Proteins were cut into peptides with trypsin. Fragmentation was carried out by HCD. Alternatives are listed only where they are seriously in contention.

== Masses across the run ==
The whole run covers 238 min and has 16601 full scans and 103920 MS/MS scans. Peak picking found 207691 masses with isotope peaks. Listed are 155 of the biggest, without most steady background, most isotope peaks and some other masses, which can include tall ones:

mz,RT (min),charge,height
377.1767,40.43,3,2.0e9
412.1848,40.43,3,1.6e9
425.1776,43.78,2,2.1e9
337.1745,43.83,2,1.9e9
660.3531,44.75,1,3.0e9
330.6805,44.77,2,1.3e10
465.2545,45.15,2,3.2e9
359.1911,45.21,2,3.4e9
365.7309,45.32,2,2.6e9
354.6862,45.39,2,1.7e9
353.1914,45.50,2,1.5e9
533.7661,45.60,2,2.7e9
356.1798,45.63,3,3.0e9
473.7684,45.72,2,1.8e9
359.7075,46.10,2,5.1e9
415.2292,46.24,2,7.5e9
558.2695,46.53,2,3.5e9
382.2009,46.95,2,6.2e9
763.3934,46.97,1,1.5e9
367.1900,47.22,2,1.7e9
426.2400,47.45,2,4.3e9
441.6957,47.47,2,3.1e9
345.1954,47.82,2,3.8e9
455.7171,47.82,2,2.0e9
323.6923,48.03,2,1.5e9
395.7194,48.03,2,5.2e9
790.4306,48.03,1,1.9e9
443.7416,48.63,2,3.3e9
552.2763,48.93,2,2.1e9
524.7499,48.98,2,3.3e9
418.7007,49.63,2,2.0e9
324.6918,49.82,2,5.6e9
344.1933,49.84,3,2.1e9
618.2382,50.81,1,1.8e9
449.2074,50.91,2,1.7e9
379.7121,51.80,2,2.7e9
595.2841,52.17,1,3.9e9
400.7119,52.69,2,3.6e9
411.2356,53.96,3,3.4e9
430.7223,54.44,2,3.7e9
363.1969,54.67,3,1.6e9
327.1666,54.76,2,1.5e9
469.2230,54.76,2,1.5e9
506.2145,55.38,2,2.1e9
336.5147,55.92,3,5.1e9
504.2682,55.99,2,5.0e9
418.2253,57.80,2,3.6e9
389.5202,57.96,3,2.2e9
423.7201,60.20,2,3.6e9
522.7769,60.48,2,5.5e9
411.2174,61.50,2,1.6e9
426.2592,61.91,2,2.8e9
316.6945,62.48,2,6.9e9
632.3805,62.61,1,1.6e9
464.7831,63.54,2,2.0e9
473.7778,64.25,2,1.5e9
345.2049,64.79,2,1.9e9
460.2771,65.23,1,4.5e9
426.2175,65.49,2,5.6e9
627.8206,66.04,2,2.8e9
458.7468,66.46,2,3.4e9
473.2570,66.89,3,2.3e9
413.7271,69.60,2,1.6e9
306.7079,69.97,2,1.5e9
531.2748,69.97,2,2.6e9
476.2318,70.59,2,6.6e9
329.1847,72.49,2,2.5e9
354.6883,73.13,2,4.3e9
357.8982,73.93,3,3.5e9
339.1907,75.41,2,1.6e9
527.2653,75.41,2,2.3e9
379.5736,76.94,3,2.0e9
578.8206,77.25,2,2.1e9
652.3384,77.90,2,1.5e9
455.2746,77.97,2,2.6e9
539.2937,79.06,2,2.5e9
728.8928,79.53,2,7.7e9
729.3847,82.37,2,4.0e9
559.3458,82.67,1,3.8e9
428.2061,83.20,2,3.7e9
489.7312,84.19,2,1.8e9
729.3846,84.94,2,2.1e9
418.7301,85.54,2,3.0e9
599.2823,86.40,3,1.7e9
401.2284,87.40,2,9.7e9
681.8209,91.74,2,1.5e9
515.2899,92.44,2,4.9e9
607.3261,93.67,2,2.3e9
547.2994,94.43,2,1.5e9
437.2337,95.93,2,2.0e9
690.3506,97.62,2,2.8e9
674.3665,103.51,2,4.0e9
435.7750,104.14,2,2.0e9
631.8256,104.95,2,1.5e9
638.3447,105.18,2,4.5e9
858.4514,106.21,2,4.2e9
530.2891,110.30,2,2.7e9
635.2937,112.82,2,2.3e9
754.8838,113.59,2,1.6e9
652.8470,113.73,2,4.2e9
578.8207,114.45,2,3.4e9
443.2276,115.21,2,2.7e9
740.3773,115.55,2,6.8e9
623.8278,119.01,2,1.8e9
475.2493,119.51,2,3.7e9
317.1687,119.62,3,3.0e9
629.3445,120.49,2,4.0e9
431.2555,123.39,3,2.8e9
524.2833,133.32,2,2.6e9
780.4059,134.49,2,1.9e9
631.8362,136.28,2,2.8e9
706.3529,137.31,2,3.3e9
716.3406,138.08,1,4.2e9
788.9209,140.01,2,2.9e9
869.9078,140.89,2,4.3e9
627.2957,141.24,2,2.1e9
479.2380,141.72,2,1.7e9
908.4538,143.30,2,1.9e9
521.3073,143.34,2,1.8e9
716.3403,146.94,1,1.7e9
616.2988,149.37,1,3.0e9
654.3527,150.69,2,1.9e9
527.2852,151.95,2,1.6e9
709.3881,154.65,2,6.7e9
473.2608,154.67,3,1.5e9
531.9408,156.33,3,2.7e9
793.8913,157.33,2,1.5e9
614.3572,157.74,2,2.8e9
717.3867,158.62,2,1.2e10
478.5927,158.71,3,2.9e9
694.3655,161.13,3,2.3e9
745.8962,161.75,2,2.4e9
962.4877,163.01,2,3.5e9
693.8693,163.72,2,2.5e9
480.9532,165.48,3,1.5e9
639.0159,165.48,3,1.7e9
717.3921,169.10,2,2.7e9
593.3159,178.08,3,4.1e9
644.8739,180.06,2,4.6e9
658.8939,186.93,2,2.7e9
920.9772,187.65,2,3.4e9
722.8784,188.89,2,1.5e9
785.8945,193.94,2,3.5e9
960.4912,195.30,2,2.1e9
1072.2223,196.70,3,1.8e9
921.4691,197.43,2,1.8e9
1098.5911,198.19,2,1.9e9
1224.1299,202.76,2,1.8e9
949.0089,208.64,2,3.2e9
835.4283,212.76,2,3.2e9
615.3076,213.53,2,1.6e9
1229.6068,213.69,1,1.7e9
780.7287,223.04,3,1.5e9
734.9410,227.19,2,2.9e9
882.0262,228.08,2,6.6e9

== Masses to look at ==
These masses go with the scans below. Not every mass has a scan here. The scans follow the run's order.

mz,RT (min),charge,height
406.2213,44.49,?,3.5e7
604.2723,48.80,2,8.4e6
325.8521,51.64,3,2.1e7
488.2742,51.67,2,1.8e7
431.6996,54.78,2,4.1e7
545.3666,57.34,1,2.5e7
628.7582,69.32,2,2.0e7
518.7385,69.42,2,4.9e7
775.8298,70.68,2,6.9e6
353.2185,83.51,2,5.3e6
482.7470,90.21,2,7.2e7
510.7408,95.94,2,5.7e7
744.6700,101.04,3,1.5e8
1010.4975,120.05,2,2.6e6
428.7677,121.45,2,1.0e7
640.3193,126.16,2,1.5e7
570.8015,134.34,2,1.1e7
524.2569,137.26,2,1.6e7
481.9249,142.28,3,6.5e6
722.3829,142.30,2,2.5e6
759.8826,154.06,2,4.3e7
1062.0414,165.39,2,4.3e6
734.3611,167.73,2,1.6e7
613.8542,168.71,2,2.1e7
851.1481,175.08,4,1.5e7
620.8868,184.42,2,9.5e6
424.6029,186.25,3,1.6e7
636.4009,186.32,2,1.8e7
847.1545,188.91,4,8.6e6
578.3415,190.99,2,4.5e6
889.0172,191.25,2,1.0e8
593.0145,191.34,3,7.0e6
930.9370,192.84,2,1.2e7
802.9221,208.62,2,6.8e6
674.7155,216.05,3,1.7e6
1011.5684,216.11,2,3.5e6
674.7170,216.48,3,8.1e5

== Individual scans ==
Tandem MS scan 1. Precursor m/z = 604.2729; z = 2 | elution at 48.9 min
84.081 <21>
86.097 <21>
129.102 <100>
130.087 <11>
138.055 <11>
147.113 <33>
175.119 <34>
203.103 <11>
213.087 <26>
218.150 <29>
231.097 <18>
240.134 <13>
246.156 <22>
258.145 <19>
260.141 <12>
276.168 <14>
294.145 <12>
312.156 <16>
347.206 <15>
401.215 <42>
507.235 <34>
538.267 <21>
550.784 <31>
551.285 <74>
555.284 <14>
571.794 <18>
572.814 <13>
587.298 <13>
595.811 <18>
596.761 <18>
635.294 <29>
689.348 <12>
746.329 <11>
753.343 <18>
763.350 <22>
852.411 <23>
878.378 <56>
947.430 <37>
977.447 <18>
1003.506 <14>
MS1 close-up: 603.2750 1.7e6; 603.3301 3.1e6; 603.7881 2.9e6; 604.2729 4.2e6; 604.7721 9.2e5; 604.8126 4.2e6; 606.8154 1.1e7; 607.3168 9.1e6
Hits:
1. ETVDQQC[+57.0215]ATR - high
Fragment ions: 878.378 (y7) | 507.235 (y4) | 175.119 (y1) | 635.294 (y5) | 213.087 (b2-18) | 763.350 (y6) | 977.447 (y8) | 231.097 (b2) | 312.156 (b3-18) | 347.206 (y3) | 276.168 (y2) | 746.329 (y6-17) | 203.103 (a2)

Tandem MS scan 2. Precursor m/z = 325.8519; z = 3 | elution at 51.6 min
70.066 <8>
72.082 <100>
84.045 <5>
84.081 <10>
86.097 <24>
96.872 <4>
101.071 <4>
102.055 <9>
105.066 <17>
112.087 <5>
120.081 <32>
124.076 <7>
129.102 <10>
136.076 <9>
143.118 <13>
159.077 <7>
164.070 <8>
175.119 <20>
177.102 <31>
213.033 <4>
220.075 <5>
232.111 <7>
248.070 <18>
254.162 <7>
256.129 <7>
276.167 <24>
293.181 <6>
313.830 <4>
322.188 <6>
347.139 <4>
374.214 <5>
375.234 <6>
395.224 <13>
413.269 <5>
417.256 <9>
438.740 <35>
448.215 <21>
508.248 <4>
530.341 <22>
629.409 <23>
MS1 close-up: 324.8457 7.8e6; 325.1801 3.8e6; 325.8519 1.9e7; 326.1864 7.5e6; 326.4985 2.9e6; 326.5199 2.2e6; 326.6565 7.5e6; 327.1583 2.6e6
Hits:
1. VSC[+57.0215]VLNKR - high
Fragment ions: 72.082 (imm. V) | 438.740 (y7(2+)) | 86.097 (imm. L/I) | 629.409 (y5) | 530.341 (y4) | 175.119 (y1) | 248.070 (internal-SC[+57.0215]) | 395.224 (y6(2+)) | 84.081 (imm. K-17) | 417.256 (y3) | 112.087 (imm. R-17) | 220.075 (internal-SC[+57.0215]-28) | 347.139 (b3)

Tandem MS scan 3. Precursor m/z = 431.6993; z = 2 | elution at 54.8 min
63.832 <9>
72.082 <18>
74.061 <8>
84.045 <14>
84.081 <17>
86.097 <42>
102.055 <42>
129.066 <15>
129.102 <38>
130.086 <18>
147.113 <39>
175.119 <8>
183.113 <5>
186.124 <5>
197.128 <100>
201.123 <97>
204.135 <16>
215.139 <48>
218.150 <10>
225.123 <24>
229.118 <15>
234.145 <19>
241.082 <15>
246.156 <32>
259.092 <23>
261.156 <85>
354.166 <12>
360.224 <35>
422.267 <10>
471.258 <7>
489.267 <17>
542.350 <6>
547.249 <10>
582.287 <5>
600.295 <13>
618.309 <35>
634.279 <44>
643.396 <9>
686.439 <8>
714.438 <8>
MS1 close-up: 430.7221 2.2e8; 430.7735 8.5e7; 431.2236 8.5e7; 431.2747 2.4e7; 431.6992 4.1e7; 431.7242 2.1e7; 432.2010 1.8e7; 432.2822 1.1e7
Hits:
1. DLSDADAR - low
Fragment ions: 201.123 (a2) | 634.279 (y6) | 86.097 (imm. L/I) | 246.156 (y2) | 229.118 (b2) | 547.249 (y5) | 175.119 (y1)
Probable second peptide in the scan: EIEEVGGK, charge 2, m/z 430.72; its peaks: 147.113 (y1) | 204.135 (y2) | 261.156 (y3) | 360.224 (y4) | 489.267 (y5) | 618.309 (y6)

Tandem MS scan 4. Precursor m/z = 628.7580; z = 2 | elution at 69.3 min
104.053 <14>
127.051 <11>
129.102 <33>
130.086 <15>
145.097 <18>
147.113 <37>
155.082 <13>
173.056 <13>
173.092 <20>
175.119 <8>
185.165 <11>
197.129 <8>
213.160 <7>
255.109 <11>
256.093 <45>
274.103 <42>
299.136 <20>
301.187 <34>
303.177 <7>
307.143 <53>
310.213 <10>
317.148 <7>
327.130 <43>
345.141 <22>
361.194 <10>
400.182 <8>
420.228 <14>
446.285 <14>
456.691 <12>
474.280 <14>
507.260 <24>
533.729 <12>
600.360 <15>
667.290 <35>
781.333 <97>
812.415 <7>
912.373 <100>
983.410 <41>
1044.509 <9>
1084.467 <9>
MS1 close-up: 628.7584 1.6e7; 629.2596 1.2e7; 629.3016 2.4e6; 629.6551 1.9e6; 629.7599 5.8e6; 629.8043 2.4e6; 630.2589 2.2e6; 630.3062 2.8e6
Hits:
1. GDTAMNC[+57.0215]SLC[+57.0215]K - high
Fragment ions: 912.373 (y7) | 781.333 (y6) | 307.143 (y2) | 256.093 (b3-18) | 327.130 (b4-18) | 274.103 (b3) | 983.410 (y8) | 147.113 (y1) | 667.290 (y5) | 129.102 (y1-18) | 507.260 (y4) | 345.141 (b4) | 173.092 (internal-TA) | 145.097 (internal-TA-28) | 130.086 (y1-17) | 104.053 (imm. M) | 420.228 (y3) | 155.082 (internal-TA-18) | 173.056 (b2) | 533.729 (y9-18(2+)) | 456.691 (y7(2+)) | 1084.467 (y9) | 317.148 (a4)

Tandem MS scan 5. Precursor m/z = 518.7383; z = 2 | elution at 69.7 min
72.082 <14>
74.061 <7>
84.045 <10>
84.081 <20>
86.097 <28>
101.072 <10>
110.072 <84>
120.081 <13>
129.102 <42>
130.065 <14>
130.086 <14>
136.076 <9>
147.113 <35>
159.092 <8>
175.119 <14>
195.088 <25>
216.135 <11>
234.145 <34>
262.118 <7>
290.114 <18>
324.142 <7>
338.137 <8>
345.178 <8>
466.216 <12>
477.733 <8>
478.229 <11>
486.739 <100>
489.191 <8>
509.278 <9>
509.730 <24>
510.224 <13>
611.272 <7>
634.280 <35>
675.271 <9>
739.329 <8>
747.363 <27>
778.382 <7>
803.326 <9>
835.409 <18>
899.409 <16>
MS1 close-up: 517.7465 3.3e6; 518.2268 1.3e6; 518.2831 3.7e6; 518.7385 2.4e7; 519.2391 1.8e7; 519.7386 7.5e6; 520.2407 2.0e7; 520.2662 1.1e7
Hits:
1. HGM[+15.9949]FWQSK - fairly high
Fragment ions: 486.739 (p-64(2+)) | 110.072 (imm. H) | 129.102 (y1-18) | 147.113 (y1) | 234.145 (y2) | 195.088 (b2) | 509.730 (p-18(2+)) | 84.081 (imm. K-17) | 835.409 (y7-64) | 899.409 (y7) | 130.086 (y1-17) | 510.224 (p-17(2+)) | 120.081 (imm. F) | 216.135 (y2-18) | 101.072 (imm. Q) | 84.045 (imm. Q-17) | 803.326 (b6) | 675.271 (b5) | 739.329 (b6-64) | 489.191 (b4) | 159.092 (imm. W) | 345.178 (y3-17) | 338.137 (b5(2+)) | 611.272 (b5-64)

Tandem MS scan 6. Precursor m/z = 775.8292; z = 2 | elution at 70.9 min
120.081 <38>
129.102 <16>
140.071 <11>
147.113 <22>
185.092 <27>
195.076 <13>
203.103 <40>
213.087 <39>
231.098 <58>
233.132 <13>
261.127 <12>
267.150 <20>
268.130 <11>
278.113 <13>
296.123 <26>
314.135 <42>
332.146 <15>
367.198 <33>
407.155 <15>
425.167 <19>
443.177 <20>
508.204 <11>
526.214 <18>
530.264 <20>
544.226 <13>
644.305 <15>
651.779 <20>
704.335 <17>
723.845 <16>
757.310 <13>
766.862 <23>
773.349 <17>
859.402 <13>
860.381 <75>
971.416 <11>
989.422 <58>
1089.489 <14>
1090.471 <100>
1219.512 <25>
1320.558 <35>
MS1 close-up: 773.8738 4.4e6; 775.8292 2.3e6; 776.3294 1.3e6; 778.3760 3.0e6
Hits:
1. ETTETESQ[+0.9840]NYGYK - fairly high
2. ETTETESQN[+0.9840]YGYK - very low
The site of the modification is ambiguous.
Fragment ions (best match): 1090.471 (y9) | 860.381 (y7) | 989.422 (y8) | 231.098 (b2) | 314.135 (b3-18) | 203.103 (a2) | 213.087 (b2-18) | 1320.558 (y11) | 367.198 (y3) | 1219.512 (y10) | 147.113 (y1) | 651.779 (y11-18(2+)) | 443.177 (b4-18) | 530.264 (y4) | 773.349 (y6) | 129.102 (y1-18) | 332.146 (b3) | 407.155 (internal-Q[+0.9840]NY) | 644.305 (y5) | 278.113 (internal-NY) | 544.226 (b5-18) | 971.416 (y8-18)

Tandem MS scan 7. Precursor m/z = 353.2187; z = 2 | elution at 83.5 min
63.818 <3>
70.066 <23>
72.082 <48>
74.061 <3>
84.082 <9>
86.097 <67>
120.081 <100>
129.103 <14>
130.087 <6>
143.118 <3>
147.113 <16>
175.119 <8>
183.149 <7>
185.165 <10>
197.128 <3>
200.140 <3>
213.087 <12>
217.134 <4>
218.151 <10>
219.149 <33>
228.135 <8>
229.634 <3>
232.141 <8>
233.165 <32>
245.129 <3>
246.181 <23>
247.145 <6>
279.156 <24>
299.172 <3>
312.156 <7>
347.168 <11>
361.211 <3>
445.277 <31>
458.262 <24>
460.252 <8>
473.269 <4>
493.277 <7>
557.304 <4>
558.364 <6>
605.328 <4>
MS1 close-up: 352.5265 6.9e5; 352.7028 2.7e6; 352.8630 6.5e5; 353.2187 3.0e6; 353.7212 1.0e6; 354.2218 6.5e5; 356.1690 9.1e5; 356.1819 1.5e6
Hits:
1. FIGGIAK - fairly high
Fragment ions: 120.081 (imm. F) | 86.097 (imm. L/I) | 233.165 (a2) | 445.277 (y5) | 147.113 (y1) | 129.103 (y1-18) | 218.151 (y2) | 84.082 (imm. K-17) | 228.135 (internal-IGG) | 558.364 (y6) | 130.087 (y1-17) | 299.172 (internal-GGIA) | 200.140 (y2-18)

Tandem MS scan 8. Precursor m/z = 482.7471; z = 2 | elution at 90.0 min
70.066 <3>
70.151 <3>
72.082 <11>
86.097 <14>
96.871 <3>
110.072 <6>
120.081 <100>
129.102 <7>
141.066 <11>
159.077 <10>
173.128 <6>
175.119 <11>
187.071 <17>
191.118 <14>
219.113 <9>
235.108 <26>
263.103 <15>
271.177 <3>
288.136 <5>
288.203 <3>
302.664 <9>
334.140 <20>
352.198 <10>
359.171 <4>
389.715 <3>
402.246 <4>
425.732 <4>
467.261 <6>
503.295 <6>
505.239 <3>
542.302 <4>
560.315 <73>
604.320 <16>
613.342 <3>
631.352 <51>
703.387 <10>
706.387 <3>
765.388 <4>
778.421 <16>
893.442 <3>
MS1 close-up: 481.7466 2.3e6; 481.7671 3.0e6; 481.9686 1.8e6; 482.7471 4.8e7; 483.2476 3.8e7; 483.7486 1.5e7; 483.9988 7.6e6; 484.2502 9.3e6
Hits:
1. ADFAGTNLR - high
Fragment ions: 120.081 (imm. F) | 560.315 (y5) | 631.352 (y6) | 235.108 (internal-DF-28) | 334.140 (b3) | 187.071 (b2) | 778.421 (y7) | 263.103 (internal-DF) | 86.097 (imm. L/I) | 191.118 (internal-FA-28) | 175.119 (y1) | 159.077 (a2) | 219.113 (internal-FA) | 503.295 (y4) | 542.302 (y5-18) | 402.246 (y3) | 389.715 (y7(2+)) | 288.203 (y2) | 613.342 (y6-18) | 893.442 (y8) | 271.177 (y2-17)

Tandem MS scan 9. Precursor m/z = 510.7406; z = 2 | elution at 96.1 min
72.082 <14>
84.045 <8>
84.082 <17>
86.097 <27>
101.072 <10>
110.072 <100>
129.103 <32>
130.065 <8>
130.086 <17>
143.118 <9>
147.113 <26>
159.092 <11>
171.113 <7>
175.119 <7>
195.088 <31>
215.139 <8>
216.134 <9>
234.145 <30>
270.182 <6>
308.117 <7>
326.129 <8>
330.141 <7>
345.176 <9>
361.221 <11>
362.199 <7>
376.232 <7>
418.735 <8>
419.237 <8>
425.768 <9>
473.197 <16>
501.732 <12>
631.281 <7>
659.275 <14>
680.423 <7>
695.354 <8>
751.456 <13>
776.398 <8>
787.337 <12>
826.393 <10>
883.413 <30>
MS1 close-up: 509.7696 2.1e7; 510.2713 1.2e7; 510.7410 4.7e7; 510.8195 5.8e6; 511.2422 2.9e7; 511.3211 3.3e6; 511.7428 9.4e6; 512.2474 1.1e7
Against scan 5, this peptide measures about 16.00 Da lighter. The peaks in common include that scan's b2, y1 and y2. Moved by the same mass, divided by the ion's charge: that scan's b4 to 473.197, b5 to 659.275, b5(2+) to 330.141, b6 to 787.337, y7 to 883.413.
Hits:
1. HGMFWQSK - high
Fragment ions: 110.072 (imm. H) | 129.103 (y1-18) | 195.088 (b2) | 234.145 (y2) | 883.413 (y7) | 147.113 (y1) | 84.082 (imm. K-17) | 130.086 (y1-17) | 473.197 (b4) | 659.275 (b5) | 787.337 (b6) | 501.732 (p-18(2+)) | 159.092 (imm. W) | 101.072 (imm. Q) | 826.393 (y6) | 345.176 (y3-17) | 216.134 (y2-18) | 695.354 (y5) | 326.129 (b3) | 84.045 (imm. Q-17) | 308.117 (b3-18) | 330.141 (b5(2+)) | 631.281 (a5)

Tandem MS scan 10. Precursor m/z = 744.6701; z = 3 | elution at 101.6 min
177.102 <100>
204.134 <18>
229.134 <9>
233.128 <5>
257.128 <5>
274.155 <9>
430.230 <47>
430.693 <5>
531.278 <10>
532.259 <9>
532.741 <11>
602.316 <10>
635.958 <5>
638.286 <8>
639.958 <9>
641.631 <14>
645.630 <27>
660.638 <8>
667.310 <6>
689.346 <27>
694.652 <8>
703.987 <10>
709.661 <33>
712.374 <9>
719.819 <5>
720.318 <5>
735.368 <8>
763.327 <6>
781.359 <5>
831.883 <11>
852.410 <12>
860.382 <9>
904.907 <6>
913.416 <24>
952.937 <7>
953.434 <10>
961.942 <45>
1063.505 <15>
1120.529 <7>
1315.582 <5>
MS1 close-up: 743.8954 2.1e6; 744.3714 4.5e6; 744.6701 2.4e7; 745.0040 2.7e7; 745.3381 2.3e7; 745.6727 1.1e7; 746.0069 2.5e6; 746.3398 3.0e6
Hits: no confident match

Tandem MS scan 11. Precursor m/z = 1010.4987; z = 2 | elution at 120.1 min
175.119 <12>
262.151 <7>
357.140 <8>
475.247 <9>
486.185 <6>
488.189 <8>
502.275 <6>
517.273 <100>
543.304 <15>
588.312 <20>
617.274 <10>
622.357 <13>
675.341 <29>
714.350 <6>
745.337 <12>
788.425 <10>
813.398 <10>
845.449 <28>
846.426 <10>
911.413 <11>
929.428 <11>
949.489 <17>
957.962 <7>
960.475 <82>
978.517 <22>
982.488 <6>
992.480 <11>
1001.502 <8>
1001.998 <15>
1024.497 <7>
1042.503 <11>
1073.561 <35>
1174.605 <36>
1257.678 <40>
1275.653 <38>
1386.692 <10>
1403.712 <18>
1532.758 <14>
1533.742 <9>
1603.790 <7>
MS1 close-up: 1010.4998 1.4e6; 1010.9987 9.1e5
Hits:
1. ISESAEQTTLDGLSAPGTSR - high
Fragment ions: 517.273 (y5) | 960.475 (y10) | 1275.653 (y13) | 1174.605 (y12) | 1073.561 (y11) | 675.341 (y7) | 845.449 (y9) | 588.312 (y6) | 1403.712 (y14) | 1532.758 (y15) | 175.119 (y1) | 745.337 (b7) | 929.428 (b9-18) | 1042.503 (b10-18) | 788.425 (y8) | 1386.692 (y14-17) | 617.274 (b6) | 262.151 (y2) | 1603.790 (y16)

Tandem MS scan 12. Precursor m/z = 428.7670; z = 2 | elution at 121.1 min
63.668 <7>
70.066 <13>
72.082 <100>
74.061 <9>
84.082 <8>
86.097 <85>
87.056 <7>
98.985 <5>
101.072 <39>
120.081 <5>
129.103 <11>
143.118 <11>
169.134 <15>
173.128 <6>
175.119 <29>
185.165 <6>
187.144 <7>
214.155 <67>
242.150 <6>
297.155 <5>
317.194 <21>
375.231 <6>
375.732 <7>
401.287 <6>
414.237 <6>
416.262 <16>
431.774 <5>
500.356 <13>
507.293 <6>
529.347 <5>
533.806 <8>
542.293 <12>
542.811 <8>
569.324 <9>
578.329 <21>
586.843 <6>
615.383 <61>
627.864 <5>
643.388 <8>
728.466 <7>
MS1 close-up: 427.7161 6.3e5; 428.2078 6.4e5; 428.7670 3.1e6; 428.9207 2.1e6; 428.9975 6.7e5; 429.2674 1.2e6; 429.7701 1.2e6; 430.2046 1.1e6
Hits:
1. [+57.0215]-AIDVILR - fairly high
Fragment ions: 72.082 (imm. V) | 86.097 (imm. L/I) | 214.155 (a2) | 615.383 (y5) | 101.072 (a1) | 175.119 (y1) | 500.356 (y4) | 569.324 (b5) | 728.466 (y6) | 242.150 (b2) | 401.287 (y3)

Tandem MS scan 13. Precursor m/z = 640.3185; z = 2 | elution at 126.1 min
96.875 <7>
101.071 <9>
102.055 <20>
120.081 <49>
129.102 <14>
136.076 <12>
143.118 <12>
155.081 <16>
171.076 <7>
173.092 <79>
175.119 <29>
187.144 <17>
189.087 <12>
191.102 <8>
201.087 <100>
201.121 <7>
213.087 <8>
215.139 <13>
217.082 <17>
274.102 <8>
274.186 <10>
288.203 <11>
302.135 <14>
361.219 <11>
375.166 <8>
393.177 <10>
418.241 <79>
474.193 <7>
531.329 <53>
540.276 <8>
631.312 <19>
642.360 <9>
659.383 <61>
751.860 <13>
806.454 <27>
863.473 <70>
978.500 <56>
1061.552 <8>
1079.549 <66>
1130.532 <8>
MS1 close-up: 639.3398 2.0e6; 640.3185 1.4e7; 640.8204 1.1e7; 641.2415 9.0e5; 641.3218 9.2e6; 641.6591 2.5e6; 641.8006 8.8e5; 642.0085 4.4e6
Hits:
1. AETDGFQLGSVR - high
Fragment ions: 201.087 (b2) | 418.241 (y4) | 173.092 (a2) | 863.473 (y8) | 1079.549 (y10) | 659.383 (y6) | 978.500 (y9) | 531.329 (y5) | 120.081 (imm. F) | 175.119 (y1) | 806.454 (y7) | 102.055 (imm. E) | 631.312 (p-18(2+)) | 217.082 (internal-TD) | 302.135 (b3) | 189.087 (internal-TD-28) | 361.219 (y3) | 274.186 (y2) | 642.360 (y6-17) | 101.071 (imm. Q) | 274.102 (internal-TDG) | 540.276 (y10(2+))

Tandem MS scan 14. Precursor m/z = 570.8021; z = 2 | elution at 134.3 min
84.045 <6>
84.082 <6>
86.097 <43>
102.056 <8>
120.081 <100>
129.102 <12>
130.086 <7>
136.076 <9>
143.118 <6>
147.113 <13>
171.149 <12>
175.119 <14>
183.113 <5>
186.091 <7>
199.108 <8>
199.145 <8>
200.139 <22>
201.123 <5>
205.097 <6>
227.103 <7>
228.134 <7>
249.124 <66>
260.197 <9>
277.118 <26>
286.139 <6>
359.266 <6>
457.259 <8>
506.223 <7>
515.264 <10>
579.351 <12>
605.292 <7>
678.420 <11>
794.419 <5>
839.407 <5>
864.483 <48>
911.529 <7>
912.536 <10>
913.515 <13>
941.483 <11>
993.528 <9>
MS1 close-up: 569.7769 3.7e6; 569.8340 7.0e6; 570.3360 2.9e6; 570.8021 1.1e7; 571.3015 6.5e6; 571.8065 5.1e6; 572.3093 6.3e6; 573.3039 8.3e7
Hits: none found

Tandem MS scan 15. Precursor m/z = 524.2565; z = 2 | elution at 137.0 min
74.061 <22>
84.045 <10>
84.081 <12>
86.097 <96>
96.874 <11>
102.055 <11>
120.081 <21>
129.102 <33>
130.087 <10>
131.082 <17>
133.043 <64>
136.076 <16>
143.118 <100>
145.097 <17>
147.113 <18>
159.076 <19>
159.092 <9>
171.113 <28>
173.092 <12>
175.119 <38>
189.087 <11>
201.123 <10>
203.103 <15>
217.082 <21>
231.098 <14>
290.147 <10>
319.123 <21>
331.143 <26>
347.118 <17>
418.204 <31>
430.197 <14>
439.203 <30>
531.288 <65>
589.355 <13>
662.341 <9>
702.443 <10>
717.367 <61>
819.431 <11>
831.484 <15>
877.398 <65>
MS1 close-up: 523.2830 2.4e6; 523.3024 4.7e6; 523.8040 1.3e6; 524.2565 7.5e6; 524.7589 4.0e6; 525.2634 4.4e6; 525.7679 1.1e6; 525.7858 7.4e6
Hits:
1. GIC[+57.0215]WLQDR - high
Fragment ions: 143.118 (a2) | 86.097 (imm. L/I) | 877.398 (y6) | 531.288 (y4) | 133.043 (imm. C(cam)) | 717.367 (y5) | 175.119 (y1) | 418.204 (y3) | 439.203 (y6(2+)) | 171.113 (b2) | 331.143 (b3) | 319.123 (internal-C[+57.0215]W-28) | 347.118 (internal-C[+57.0215]W) | 430.197 (y6-18(2+)) | 84.045 (imm. Q-17) | 290.147 (y2) | 159.092 (imm. W)

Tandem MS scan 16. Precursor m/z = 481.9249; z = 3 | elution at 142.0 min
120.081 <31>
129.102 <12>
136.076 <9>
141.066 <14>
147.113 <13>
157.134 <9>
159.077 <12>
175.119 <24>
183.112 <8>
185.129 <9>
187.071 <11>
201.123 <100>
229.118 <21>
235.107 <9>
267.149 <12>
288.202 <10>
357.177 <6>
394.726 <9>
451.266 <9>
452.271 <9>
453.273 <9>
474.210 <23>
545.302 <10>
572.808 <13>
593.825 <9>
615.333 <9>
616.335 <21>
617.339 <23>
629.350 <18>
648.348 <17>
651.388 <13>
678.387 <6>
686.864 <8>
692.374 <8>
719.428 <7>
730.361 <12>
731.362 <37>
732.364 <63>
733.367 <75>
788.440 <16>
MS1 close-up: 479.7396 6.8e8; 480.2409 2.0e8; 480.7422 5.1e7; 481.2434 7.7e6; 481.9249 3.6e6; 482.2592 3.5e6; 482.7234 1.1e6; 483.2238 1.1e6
Hits:
1. ADLDQIHYSLIR - high
Fragment ions: 175.119 (y1) | 629.350 (y10(2+)) | 788.440 (y6) | 572.808 (y9(2+)) | 651.388 (y5) | 159.077 (a2) | 187.071 (b2) | 288.202 (y2) | 136.076 (imm. Y) | 394.726 (y6(2+)) | 451.266 (y7(2+)) | 686.864 (y11(2+)) | 357.177 (internal-LDQ)

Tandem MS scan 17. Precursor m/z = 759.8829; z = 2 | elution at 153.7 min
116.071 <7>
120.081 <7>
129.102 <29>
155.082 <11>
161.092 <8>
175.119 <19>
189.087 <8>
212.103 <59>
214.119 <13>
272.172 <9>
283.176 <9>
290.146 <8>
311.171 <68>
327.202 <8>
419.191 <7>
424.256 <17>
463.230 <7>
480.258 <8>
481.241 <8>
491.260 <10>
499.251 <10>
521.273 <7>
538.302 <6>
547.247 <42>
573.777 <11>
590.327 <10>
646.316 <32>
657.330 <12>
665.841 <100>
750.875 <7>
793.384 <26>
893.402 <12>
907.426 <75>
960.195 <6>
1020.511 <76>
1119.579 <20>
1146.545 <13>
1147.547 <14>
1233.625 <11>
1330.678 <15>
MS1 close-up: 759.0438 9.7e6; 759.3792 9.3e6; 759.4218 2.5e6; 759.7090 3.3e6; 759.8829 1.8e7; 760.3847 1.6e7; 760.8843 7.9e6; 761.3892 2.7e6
Hits:
1. STPNVINFVGAEDR - high
Fragment ions: 665.841 (y12(2+)) | 1020.511 (y9) | 907.426 (y8) | 311.171 (internal-PNV) | 212.103 (internal-PN) | 547.247 (y5) | 646.316 (y6) | 793.384 (y7) | 1119.579 (y10) | 175.119 (y1) | 424.256 (internal-PNVI) | 1330.678 (y12) | 214.119 (internal-NV) | 657.330 (y12-17(2+)) | 1233.625 (y11) | 499.251 (b5) | 161.092 (a2) | 290.146 (y2) | 189.087 (b2) | 481.241 (b5-18) | 327.202 (internal-NVI) | 750.875 (p-18(2+)) | 120.081 (imm. F) | 419.191 (y3) | 538.302 (internal-PNVIN)

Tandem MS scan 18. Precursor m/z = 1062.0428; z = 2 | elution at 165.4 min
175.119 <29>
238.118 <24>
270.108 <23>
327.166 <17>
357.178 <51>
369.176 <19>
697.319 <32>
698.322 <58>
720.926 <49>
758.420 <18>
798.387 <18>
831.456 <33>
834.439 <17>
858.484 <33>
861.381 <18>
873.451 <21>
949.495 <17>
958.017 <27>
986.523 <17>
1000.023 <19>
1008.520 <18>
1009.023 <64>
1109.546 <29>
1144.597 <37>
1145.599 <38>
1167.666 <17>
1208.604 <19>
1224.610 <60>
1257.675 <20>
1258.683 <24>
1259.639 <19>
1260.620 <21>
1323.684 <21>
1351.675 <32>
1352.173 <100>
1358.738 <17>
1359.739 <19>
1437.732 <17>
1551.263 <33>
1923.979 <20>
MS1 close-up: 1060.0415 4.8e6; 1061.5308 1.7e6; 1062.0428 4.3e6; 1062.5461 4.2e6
Hits:
1. LDQLTGTAVSTSPINHQLMP - fairly high
Fragment ions: 1224.610 (y11) | 357.178 (b3) | 873.451 (b17-18(2+)) | 1323.684 (y12) | 949.495 (y8) | 986.523 (b10)

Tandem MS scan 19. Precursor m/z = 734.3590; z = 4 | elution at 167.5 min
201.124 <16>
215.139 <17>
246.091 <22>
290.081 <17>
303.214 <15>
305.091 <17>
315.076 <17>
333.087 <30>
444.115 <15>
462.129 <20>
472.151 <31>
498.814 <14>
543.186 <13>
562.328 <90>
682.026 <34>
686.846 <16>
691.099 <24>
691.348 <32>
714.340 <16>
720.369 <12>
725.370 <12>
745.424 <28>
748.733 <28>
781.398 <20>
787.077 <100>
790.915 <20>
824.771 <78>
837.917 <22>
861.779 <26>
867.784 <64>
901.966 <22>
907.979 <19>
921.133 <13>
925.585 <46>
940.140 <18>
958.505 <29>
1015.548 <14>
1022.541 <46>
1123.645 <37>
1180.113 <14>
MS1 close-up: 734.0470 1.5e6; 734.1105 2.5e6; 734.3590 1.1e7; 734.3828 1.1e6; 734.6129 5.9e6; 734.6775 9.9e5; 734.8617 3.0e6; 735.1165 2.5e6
Hits:
1. N[+0.9840]GC[+57.0215]EIDSIGAIKDNLSDEQKQELLSR with an M+1 precursor - fairly high
Fragment ions: 787.077 (y21(3+)) | 824.771 (y22(3+)) | 867.784 (y23(3+)) | 1022.541 (y18(2+)) | 682.026 (y18(3+)) | 691.348 (y24(4+) isotope) | 333.087 (b3) | 958.505 (y16(2+)) | 745.424 (y6) | 748.733 (y20(3+)) | 691.099 (y24(4+)) | 837.917 (y14(2+)) | 901.966 (y15(2+)) | 462.129 (b4) | 940.140 (y25(3+)) | 315.076 (b3-18) | 290.081 (internal-C[+57.0215]E) | 305.091 (a3) | 201.124 (internal-SI) | 444.115 (b4-18) | 1180.113 (y21(2+)) | 921.133 (y24(3+))

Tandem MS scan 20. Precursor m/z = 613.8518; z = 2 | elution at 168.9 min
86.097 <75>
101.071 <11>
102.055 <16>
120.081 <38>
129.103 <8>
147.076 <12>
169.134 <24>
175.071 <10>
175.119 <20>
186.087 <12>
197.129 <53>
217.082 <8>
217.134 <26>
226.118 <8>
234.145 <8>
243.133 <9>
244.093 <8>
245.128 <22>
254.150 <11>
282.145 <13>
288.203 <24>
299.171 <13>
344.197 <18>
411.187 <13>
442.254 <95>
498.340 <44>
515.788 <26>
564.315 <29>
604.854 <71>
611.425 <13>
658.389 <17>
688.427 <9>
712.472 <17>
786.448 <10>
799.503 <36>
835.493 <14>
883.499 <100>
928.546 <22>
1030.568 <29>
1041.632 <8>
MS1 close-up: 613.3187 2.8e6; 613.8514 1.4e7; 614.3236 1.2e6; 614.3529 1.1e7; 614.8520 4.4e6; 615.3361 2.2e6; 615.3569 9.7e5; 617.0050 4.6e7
Hits:
1. VPFPQGLAELR - high
Fragment ions: 883.499 (y8) | 442.254 (y8(2+)) | 86.097 (imm. L/I) | 197.129 (b2) | 120.081 (imm. F) | 1030.568 (y9) | 564.315 (y10(2+)) | 515.788 (y9(2+)) | 217.134 (internal-PF-28) | 169.134 (a2) | 288.203 (y2) | 245.128 (internal-PF) | 175.119 (y1) | 344.197 (b3) | 658.389 (y6) | 102.055 (imm. E) | 299.171 (internal-QGL) | 186.087 (internal-QG) | 101.071 (imm. Q) | 786.448 (y7) | 243.133 (internal-EL) | 226.118 (internal-PQ)

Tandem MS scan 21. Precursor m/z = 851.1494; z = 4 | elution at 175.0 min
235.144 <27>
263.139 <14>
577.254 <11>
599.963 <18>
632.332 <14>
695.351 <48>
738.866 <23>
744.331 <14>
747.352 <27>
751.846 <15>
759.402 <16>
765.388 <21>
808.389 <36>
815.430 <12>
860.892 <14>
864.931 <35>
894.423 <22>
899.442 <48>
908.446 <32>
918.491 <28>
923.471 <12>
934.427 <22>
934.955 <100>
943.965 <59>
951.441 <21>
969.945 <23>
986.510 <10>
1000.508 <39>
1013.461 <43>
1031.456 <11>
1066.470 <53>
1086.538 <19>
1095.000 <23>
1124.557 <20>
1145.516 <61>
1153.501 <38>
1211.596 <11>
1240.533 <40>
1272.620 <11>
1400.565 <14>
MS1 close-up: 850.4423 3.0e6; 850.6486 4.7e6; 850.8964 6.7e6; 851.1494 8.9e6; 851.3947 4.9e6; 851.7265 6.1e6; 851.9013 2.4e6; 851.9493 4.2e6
Hits:
1. FTQGYRPM[+15.9949]EHPAALLSALC[+57.0215]SSN[+0.9840]GFDDEQLK with an M+2 precursor - fairly high
Fragment ions: 934.955 (b17-18(2+)) | 943.965 (b17(2+)) | 1066.470 (y9) | 899.442 (b16-18(2+)) | 1240.533 (y11) | 1000.508 (b18(2+)) | 1153.501 (y10) | 808.389 (b14(2+)) | 864.931 (b15(2+)) | 908.446 (b16(2+)) | 747.352 (y6) | 894.423 (y7) | 951.441 (y8) | 751.846 (b13(2+)) | 1400.565 (y12) | 577.254 (y10(2+))

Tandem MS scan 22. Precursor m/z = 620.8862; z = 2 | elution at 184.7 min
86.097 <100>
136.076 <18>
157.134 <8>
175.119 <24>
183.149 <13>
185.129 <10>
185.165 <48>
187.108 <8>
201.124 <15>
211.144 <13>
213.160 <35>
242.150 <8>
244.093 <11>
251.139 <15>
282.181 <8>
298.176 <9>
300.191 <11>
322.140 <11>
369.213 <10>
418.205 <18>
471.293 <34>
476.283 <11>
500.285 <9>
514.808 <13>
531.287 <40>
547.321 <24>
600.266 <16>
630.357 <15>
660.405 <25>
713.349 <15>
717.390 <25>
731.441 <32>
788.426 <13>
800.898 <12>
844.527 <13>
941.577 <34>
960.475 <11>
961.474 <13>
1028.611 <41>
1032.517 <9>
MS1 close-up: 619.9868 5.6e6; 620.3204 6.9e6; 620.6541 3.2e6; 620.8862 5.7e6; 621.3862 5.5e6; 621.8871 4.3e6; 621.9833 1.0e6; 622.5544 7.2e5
Hits:
1. LVSPLALATLSR - high
Fragment ions: 86.097 (imm. L/I) | 185.165 (a2) | 1028.611 (y10) | 213.160 (b2) | 941.577 (y9) | 471.293 (y9(2+)) | 731.441 (y7) | 660.405 (y6) | 175.119 (y1) | 547.321 (y5) | 201.124 (internal-LS) | 183.149 (internal-PL-28) | 211.144 (internal-PL) | 514.808 (y10(2+)) | 844.527 (y8) | 300.191 (b3) | 476.283 (y4) | 369.213 (internal-SPLA) | 185.129 (internal-LA) | 298.176 (internal-SPL) | 187.108 (internal-VS) | 157.134 (internal-LA-28) | 282.181 (b3-18)

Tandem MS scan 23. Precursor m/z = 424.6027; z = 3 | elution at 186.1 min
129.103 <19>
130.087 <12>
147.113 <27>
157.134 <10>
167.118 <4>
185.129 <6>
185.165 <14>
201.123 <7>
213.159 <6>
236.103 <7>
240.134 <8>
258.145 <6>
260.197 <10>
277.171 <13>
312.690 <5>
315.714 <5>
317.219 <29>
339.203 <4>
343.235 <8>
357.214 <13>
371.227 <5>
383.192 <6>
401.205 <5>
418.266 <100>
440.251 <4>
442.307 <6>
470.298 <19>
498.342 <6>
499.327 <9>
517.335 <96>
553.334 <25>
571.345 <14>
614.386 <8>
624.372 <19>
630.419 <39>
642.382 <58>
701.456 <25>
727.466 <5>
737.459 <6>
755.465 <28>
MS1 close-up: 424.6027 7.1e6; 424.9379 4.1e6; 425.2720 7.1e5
Hits:
1. KLDLTALVTGLK - high
Fragment ions: 418.266 (y4) | 517.335 (y5) | 642.382 (b6) | 630.419 (y6) | 317.219 (y3) | 755.465 (b7) | 147.113 (y1) | 553.334 (b5-18) | 701.456 (y7) | 129.103 (y1-18) | 624.372 (b6-18) | 470.298 (b4) | 185.165 (internal-LV-28) | 571.345 (b5) | 357.214 (b3) | 277.171 (b5-18(2+)) | 130.087 (y1-17) | 260.197 (y2) | 157.134 (internal-AL-28) | 499.327 (y5-18) | 614.386 (a6) | 240.134 (internal-VTG-18) | 201.123 (y4-17(2+)) | 213.159 (internal-LV) | 185.129 (internal-AL) | 258.145 (internal-VTG) | 737.459 (b7-18) | 371.227 (internal-LVTG) | 401.205 (internal-DLTA) | 315.714 (y6(2+)) | 312.690 (b6-18(2+)) | 339.203 (b3-18)

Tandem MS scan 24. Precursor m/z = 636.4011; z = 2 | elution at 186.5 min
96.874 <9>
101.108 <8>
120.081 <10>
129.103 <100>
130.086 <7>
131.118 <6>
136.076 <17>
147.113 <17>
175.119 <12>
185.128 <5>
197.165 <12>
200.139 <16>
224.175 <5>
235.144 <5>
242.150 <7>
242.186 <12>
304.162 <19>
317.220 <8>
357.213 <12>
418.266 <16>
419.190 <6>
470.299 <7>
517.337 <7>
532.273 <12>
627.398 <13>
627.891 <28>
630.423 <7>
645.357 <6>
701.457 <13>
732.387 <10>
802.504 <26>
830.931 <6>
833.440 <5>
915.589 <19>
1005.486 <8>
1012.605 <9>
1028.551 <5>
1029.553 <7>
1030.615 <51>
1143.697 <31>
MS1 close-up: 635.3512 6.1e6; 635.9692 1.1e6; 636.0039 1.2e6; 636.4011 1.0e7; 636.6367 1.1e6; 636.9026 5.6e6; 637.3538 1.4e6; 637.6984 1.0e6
The same neutral mass as scan 23, at another charge and at about the same time. The peaks in common include that scan's b3, b4, y1, y3, y4, y5, y6 and y7.
Hits:
1. KLDLTALVTGLK - high
Fragment ions: 129.103 (y1-18) | 1030.615 (y10) | 1143.697 (y11) | 627.891 (p-17(2+)) | 802.504 (y8) | 915.589 (y9) | 147.113 (y1) | 418.266 (y4) | 627.398 (p-18(2+)) | 701.457 (y7) | 242.186 (b2) | 357.213 (b3) | 1012.605 (b10) | 317.220 (y3) | 101.108 (a1) | 517.337 (y5) | 630.423 (y6) | 470.299 (b4) | 130.086 (y1-17) | 185.128 (internal-AL) | 224.175 (b2-18)

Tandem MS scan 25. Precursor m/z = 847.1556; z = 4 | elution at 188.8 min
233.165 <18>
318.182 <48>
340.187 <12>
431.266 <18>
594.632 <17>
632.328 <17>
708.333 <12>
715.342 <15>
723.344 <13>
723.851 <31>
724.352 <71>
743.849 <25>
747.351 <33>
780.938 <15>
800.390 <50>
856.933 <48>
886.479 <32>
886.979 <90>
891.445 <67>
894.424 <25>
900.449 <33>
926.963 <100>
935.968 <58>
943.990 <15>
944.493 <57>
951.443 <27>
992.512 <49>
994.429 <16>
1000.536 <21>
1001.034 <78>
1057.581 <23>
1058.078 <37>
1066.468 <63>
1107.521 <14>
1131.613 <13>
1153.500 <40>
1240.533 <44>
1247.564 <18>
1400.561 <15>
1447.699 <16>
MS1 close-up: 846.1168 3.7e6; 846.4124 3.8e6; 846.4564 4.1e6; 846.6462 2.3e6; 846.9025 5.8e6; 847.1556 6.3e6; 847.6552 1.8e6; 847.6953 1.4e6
Hits:
1. FTQGYRPMEHPAALLSALC[+57.0215]SSN[+0.9840]GFDDEQLK with an M+2 precursor - fairly high
Fragment ions: 926.963 (b17-18(2+)) | 891.445 (b16-18(2+)) | 1066.468 (y9) | 935.968 (b17(2+)) | 800.390 (b14(2+)) | 992.512 (b18(2+)) | 856.933 (b15(2+)) | 1240.533 (y11) | 1153.500 (y10) | 900.449 (b16(2+)) | 747.351 (y6) | 951.443 (y8) | 894.424 (y7) | 743.849 (b13(2+)) | 1247.564 (b10) | 632.328 (y5) | 1400.561 (y12) | 1107.521 (b20-17(2+)) | 708.333 (b12(2+))

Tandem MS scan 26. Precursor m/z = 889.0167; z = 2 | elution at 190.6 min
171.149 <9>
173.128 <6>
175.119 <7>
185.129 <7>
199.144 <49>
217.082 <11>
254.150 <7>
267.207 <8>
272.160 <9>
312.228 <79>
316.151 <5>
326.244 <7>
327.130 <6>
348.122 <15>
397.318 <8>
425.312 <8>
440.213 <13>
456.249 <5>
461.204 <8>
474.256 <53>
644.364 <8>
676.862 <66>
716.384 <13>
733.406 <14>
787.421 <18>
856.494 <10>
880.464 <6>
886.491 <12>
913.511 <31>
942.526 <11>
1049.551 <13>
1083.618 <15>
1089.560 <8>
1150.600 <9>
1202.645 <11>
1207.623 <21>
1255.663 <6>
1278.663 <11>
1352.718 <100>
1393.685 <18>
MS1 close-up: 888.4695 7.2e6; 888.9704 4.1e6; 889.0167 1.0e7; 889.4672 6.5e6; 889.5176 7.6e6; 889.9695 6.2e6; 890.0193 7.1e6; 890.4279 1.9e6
Hits:
1. VVLLPGDGIGPEITAVAR - fairly high
Fragment ions: 1352.718 (y14) | 312.228 (b3) | 676.862 (y14(2+)) | 199.144 (b2) | 913.511 (y9) | 1083.618 (y11) | 733.406 (y15(2+)) | 440.213 (internal-PGDGI) | 856.494 (y8) | 171.149 (a2) | 425.312 (b4) | 397.318 (a4) | 326.244 (internal-VLL) | 175.119 (y1) | 1255.663 (y13) | 327.130 (internal-PGDG)
Probable second peptide in the scan: ALSIDAGTYVAGFSHLR, charge 2, m/z 889.47; its peaks: 185.129 (b2) | 272.160 (b3) | 716.384 (y6) | 787.421 (y7) | 886.491 (y8) | 1049.551 (y9) | 1150.600 (y10) | 1207.623 (y11) | 1278.663 (y12) | 1393.685 (y13)

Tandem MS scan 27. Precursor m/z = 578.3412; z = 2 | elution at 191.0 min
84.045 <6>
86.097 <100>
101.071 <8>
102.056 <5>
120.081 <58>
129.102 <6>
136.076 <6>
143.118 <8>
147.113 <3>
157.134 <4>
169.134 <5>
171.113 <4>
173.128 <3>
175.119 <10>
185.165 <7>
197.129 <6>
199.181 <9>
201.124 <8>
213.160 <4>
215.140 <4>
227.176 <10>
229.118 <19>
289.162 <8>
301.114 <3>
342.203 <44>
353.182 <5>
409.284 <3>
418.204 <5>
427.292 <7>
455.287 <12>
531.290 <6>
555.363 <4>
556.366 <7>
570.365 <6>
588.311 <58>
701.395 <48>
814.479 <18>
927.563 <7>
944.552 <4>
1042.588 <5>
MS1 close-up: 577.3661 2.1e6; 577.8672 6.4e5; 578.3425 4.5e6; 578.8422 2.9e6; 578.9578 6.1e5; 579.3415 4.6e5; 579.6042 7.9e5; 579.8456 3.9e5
Hits:
1. LDLLLGLENR - high
Fragment ions: 86.097 (imm. L/I) | 588.311 (y5) | 701.395 (y6) | 342.203 (b3) | 229.118 (b2) | 814.479 (y7) | 455.287 (b4) | 175.119 (y1) | 227.176 (internal-LL) | 199.181 (internal-LL-28) | 201.124 (a2) | 143.118 (internal-LG-28) | 289.162 (y2) | 427.292 (a4) | 927.563 (y8) | 531.290 (y4) | 84.045 (imm. E-18) | 418.204 (y3) | 1042.588 (y9) | 102.056 (imm. E) | 171.113 (internal-LG)

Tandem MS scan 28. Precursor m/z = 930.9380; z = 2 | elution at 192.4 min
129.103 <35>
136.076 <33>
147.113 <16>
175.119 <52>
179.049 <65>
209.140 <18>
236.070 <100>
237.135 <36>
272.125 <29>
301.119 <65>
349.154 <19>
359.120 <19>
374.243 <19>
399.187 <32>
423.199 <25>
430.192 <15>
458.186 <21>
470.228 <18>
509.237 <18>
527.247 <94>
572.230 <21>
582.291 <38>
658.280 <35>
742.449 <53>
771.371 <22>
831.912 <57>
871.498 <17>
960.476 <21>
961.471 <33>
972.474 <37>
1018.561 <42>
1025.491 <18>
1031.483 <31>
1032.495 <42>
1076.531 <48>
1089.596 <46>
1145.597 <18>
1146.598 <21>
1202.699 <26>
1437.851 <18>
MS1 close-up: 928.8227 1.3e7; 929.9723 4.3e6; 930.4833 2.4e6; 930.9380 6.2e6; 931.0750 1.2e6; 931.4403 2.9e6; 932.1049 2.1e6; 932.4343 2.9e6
Hits:
1. DADGVNPVTGVATLDSLGC[+57.0215] - fairly high
Fragment ions: 236.070 (y2) | 179.049 (y1) | 572.230 (b6) | 458.186 (b5) | 349.154 (y3) | 359.120 (b4) | 1025.491 (b11) | 430.192 (a5)

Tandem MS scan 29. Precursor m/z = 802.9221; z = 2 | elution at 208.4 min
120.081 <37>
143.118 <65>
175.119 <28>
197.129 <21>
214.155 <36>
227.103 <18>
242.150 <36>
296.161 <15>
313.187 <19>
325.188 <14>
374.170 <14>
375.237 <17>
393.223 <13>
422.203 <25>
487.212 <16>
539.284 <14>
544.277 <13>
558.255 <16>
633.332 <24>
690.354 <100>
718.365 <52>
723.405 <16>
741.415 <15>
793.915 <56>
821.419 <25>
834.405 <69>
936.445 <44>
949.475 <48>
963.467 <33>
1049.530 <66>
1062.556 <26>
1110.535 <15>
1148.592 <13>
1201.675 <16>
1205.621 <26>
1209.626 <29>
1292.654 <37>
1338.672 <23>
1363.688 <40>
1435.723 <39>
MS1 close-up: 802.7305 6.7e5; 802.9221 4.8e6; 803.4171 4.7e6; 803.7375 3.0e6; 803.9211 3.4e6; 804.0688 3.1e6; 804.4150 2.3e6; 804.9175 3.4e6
Hits:
1. QLASGVIDSMLDLSR - high
Fragment ions: 1049.530 (y9) | 793.915 (p-18(2+)) | 936.445 (y8) | 1363.688 (y13) | 1292.654 (y12) | 214.155 (a2) | 242.150 (b2) | 175.119 (y1) | 1205.621 (y11) | 821.419 (y7) | 313.187 (b3) | 375.237 (y3) | 296.161 (b3-17) | 539.284 (b6-17) | 1148.592 (y10)
Probable second peptide in the scan: AGTIIGDLPPYEAFC[+57.0215]IGGSNSIR, charge 3, m/z 803.40; its peaks: 633.332 (y6) | 690.354 (y7) | 741.415 (b8) | 963.467 (y9) | 1110.535 (y10)

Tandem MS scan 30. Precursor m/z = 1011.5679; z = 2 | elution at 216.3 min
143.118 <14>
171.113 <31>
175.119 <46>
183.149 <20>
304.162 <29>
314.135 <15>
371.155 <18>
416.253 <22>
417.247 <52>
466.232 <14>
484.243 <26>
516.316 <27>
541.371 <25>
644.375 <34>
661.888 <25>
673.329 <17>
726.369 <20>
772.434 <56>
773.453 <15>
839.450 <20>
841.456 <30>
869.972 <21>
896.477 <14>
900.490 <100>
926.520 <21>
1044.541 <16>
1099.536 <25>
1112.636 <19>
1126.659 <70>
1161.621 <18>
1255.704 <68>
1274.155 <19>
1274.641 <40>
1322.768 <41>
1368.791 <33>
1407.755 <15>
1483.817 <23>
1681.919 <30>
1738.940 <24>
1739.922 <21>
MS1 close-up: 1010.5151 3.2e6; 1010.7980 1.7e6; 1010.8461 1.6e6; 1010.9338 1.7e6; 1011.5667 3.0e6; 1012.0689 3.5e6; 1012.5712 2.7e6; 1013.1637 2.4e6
Hits:
1. VALGPTDLELLQQQVLER - high
Fragment ions: 900.490 (y7) | 1126.659 (y9) | 1255.704 (y10) | 772.434 (y6) | 417.247 (y3) | 175.119 (y1) | 644.375 (y5) | 1368.791 (y11) | 171.113 (b2) | 841.456 (y14(2+)) | 1681.919 (y14) | 304.162 (y2) | 516.316 (y4) | 1738.940 (y15) | 1483.817 (y12) | 926.520 (y16(2+)) | 869.972 (y15(2+)) | 371.155 (internal-GPTD) | 314.135 (internal-PTD) | 896.477 (b9) | 143.118 (a2)

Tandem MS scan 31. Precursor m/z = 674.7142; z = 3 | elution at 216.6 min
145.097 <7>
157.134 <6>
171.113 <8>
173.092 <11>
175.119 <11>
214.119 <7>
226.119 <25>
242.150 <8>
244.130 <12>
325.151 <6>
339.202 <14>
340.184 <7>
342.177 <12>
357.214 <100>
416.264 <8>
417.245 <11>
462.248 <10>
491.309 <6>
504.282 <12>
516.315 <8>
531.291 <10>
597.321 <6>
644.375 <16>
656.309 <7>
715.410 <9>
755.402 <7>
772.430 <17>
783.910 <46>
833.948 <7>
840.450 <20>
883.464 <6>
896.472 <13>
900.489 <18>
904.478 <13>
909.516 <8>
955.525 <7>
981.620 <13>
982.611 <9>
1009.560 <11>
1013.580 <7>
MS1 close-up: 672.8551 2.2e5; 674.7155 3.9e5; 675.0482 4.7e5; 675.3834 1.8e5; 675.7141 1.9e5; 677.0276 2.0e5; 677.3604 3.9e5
The same neutral mass as scan 30, at another charge and at about the same time. Recurring here: scan 30's b2, b9, y1, y3, y4, y5, y6 and y7.
Hits:
1. VALGPTDLELLQQQVLER - high
Fragment ions: 900.489 (y7) | 772.430 (y6) | 644.375 (y5) | 339.202 (internal-ALGP) | 896.472 (b9) | 175.119 (y1) | 1009.560 (b10) | 417.245 (y3) | 242.150 (internal-ALG) | 171.113 (b2) | 516.315 (y4) | 755.402 (y6-17) | 1013.580 (y8) | 883.464 (y7-17)

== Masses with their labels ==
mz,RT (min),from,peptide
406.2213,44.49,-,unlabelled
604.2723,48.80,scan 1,ETVDQQC[+57.0215]ATR
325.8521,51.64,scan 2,VSC[+57.0215]VLNKR
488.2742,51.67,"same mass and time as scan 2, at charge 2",VSC[+57.0215]VLNKR
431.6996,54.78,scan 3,DLSDADAR (uncertain)
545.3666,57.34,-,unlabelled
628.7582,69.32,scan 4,GDTAMNC[+57.0215]SLC[+57.0215]K
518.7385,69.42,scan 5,HGM[+15.9949]FWQSK
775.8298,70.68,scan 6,ETTETESQ[+0.9840]NYGYK (site uncertain)
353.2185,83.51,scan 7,FIGGIAK
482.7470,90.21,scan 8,ADFAGTNLR
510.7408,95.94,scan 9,HGMFWQSK
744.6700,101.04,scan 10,unlabelled
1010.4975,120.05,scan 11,ISESAEQTTLDGLSAPGTSR
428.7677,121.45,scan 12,[+57.0215]-AIDVILR
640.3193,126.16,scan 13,AETDGFQLGSVR
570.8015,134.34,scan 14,unlabelled
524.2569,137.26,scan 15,GIC[+57.0215]WLQDR
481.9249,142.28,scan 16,ADLDQIHYSLIR
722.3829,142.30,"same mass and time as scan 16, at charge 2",ADLDQIHYSLIR
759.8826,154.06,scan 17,STPNVINFVGAEDR
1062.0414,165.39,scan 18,LDQLTGTAVSTSPINHQLMP
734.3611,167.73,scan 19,N[+0.9840]GC[+57.0215]EIDSIGAIKDNLSDEQKQELLSR with an M+1 precursor
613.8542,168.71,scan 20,VPFPQGLAELR
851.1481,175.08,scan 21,FTQGYRPM[+15.9949]EHPAALLSALC[+57.0215]SSN[+0.9840]GFDDEQLK with an M+2 precursor
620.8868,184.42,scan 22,LVSPLALATLSR
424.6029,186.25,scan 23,KLDLTALVTGLK
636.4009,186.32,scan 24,KLDLTALVTGLK
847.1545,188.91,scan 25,FTQGYRPMEHPAALLSALC[+57.0215]SSN[+0.9840]GFDDEQLK with an M+2 precursor
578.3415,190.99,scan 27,LDLLLGLENR
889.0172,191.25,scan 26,VVLLPGDGIGPEITAVAR
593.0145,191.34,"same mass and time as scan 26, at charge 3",VVLLPGDGIGPEITAVAR
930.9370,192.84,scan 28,DADGVNPVTGVATLDSLGC[+57.0215]
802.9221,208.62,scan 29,QLASGVIDSMLDLSR
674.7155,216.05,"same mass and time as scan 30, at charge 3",VALGPTDLELLQQQVLER
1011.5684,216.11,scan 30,VALGPTDLELLQQQVLER
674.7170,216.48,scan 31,VALGPTDLELLQQQVLER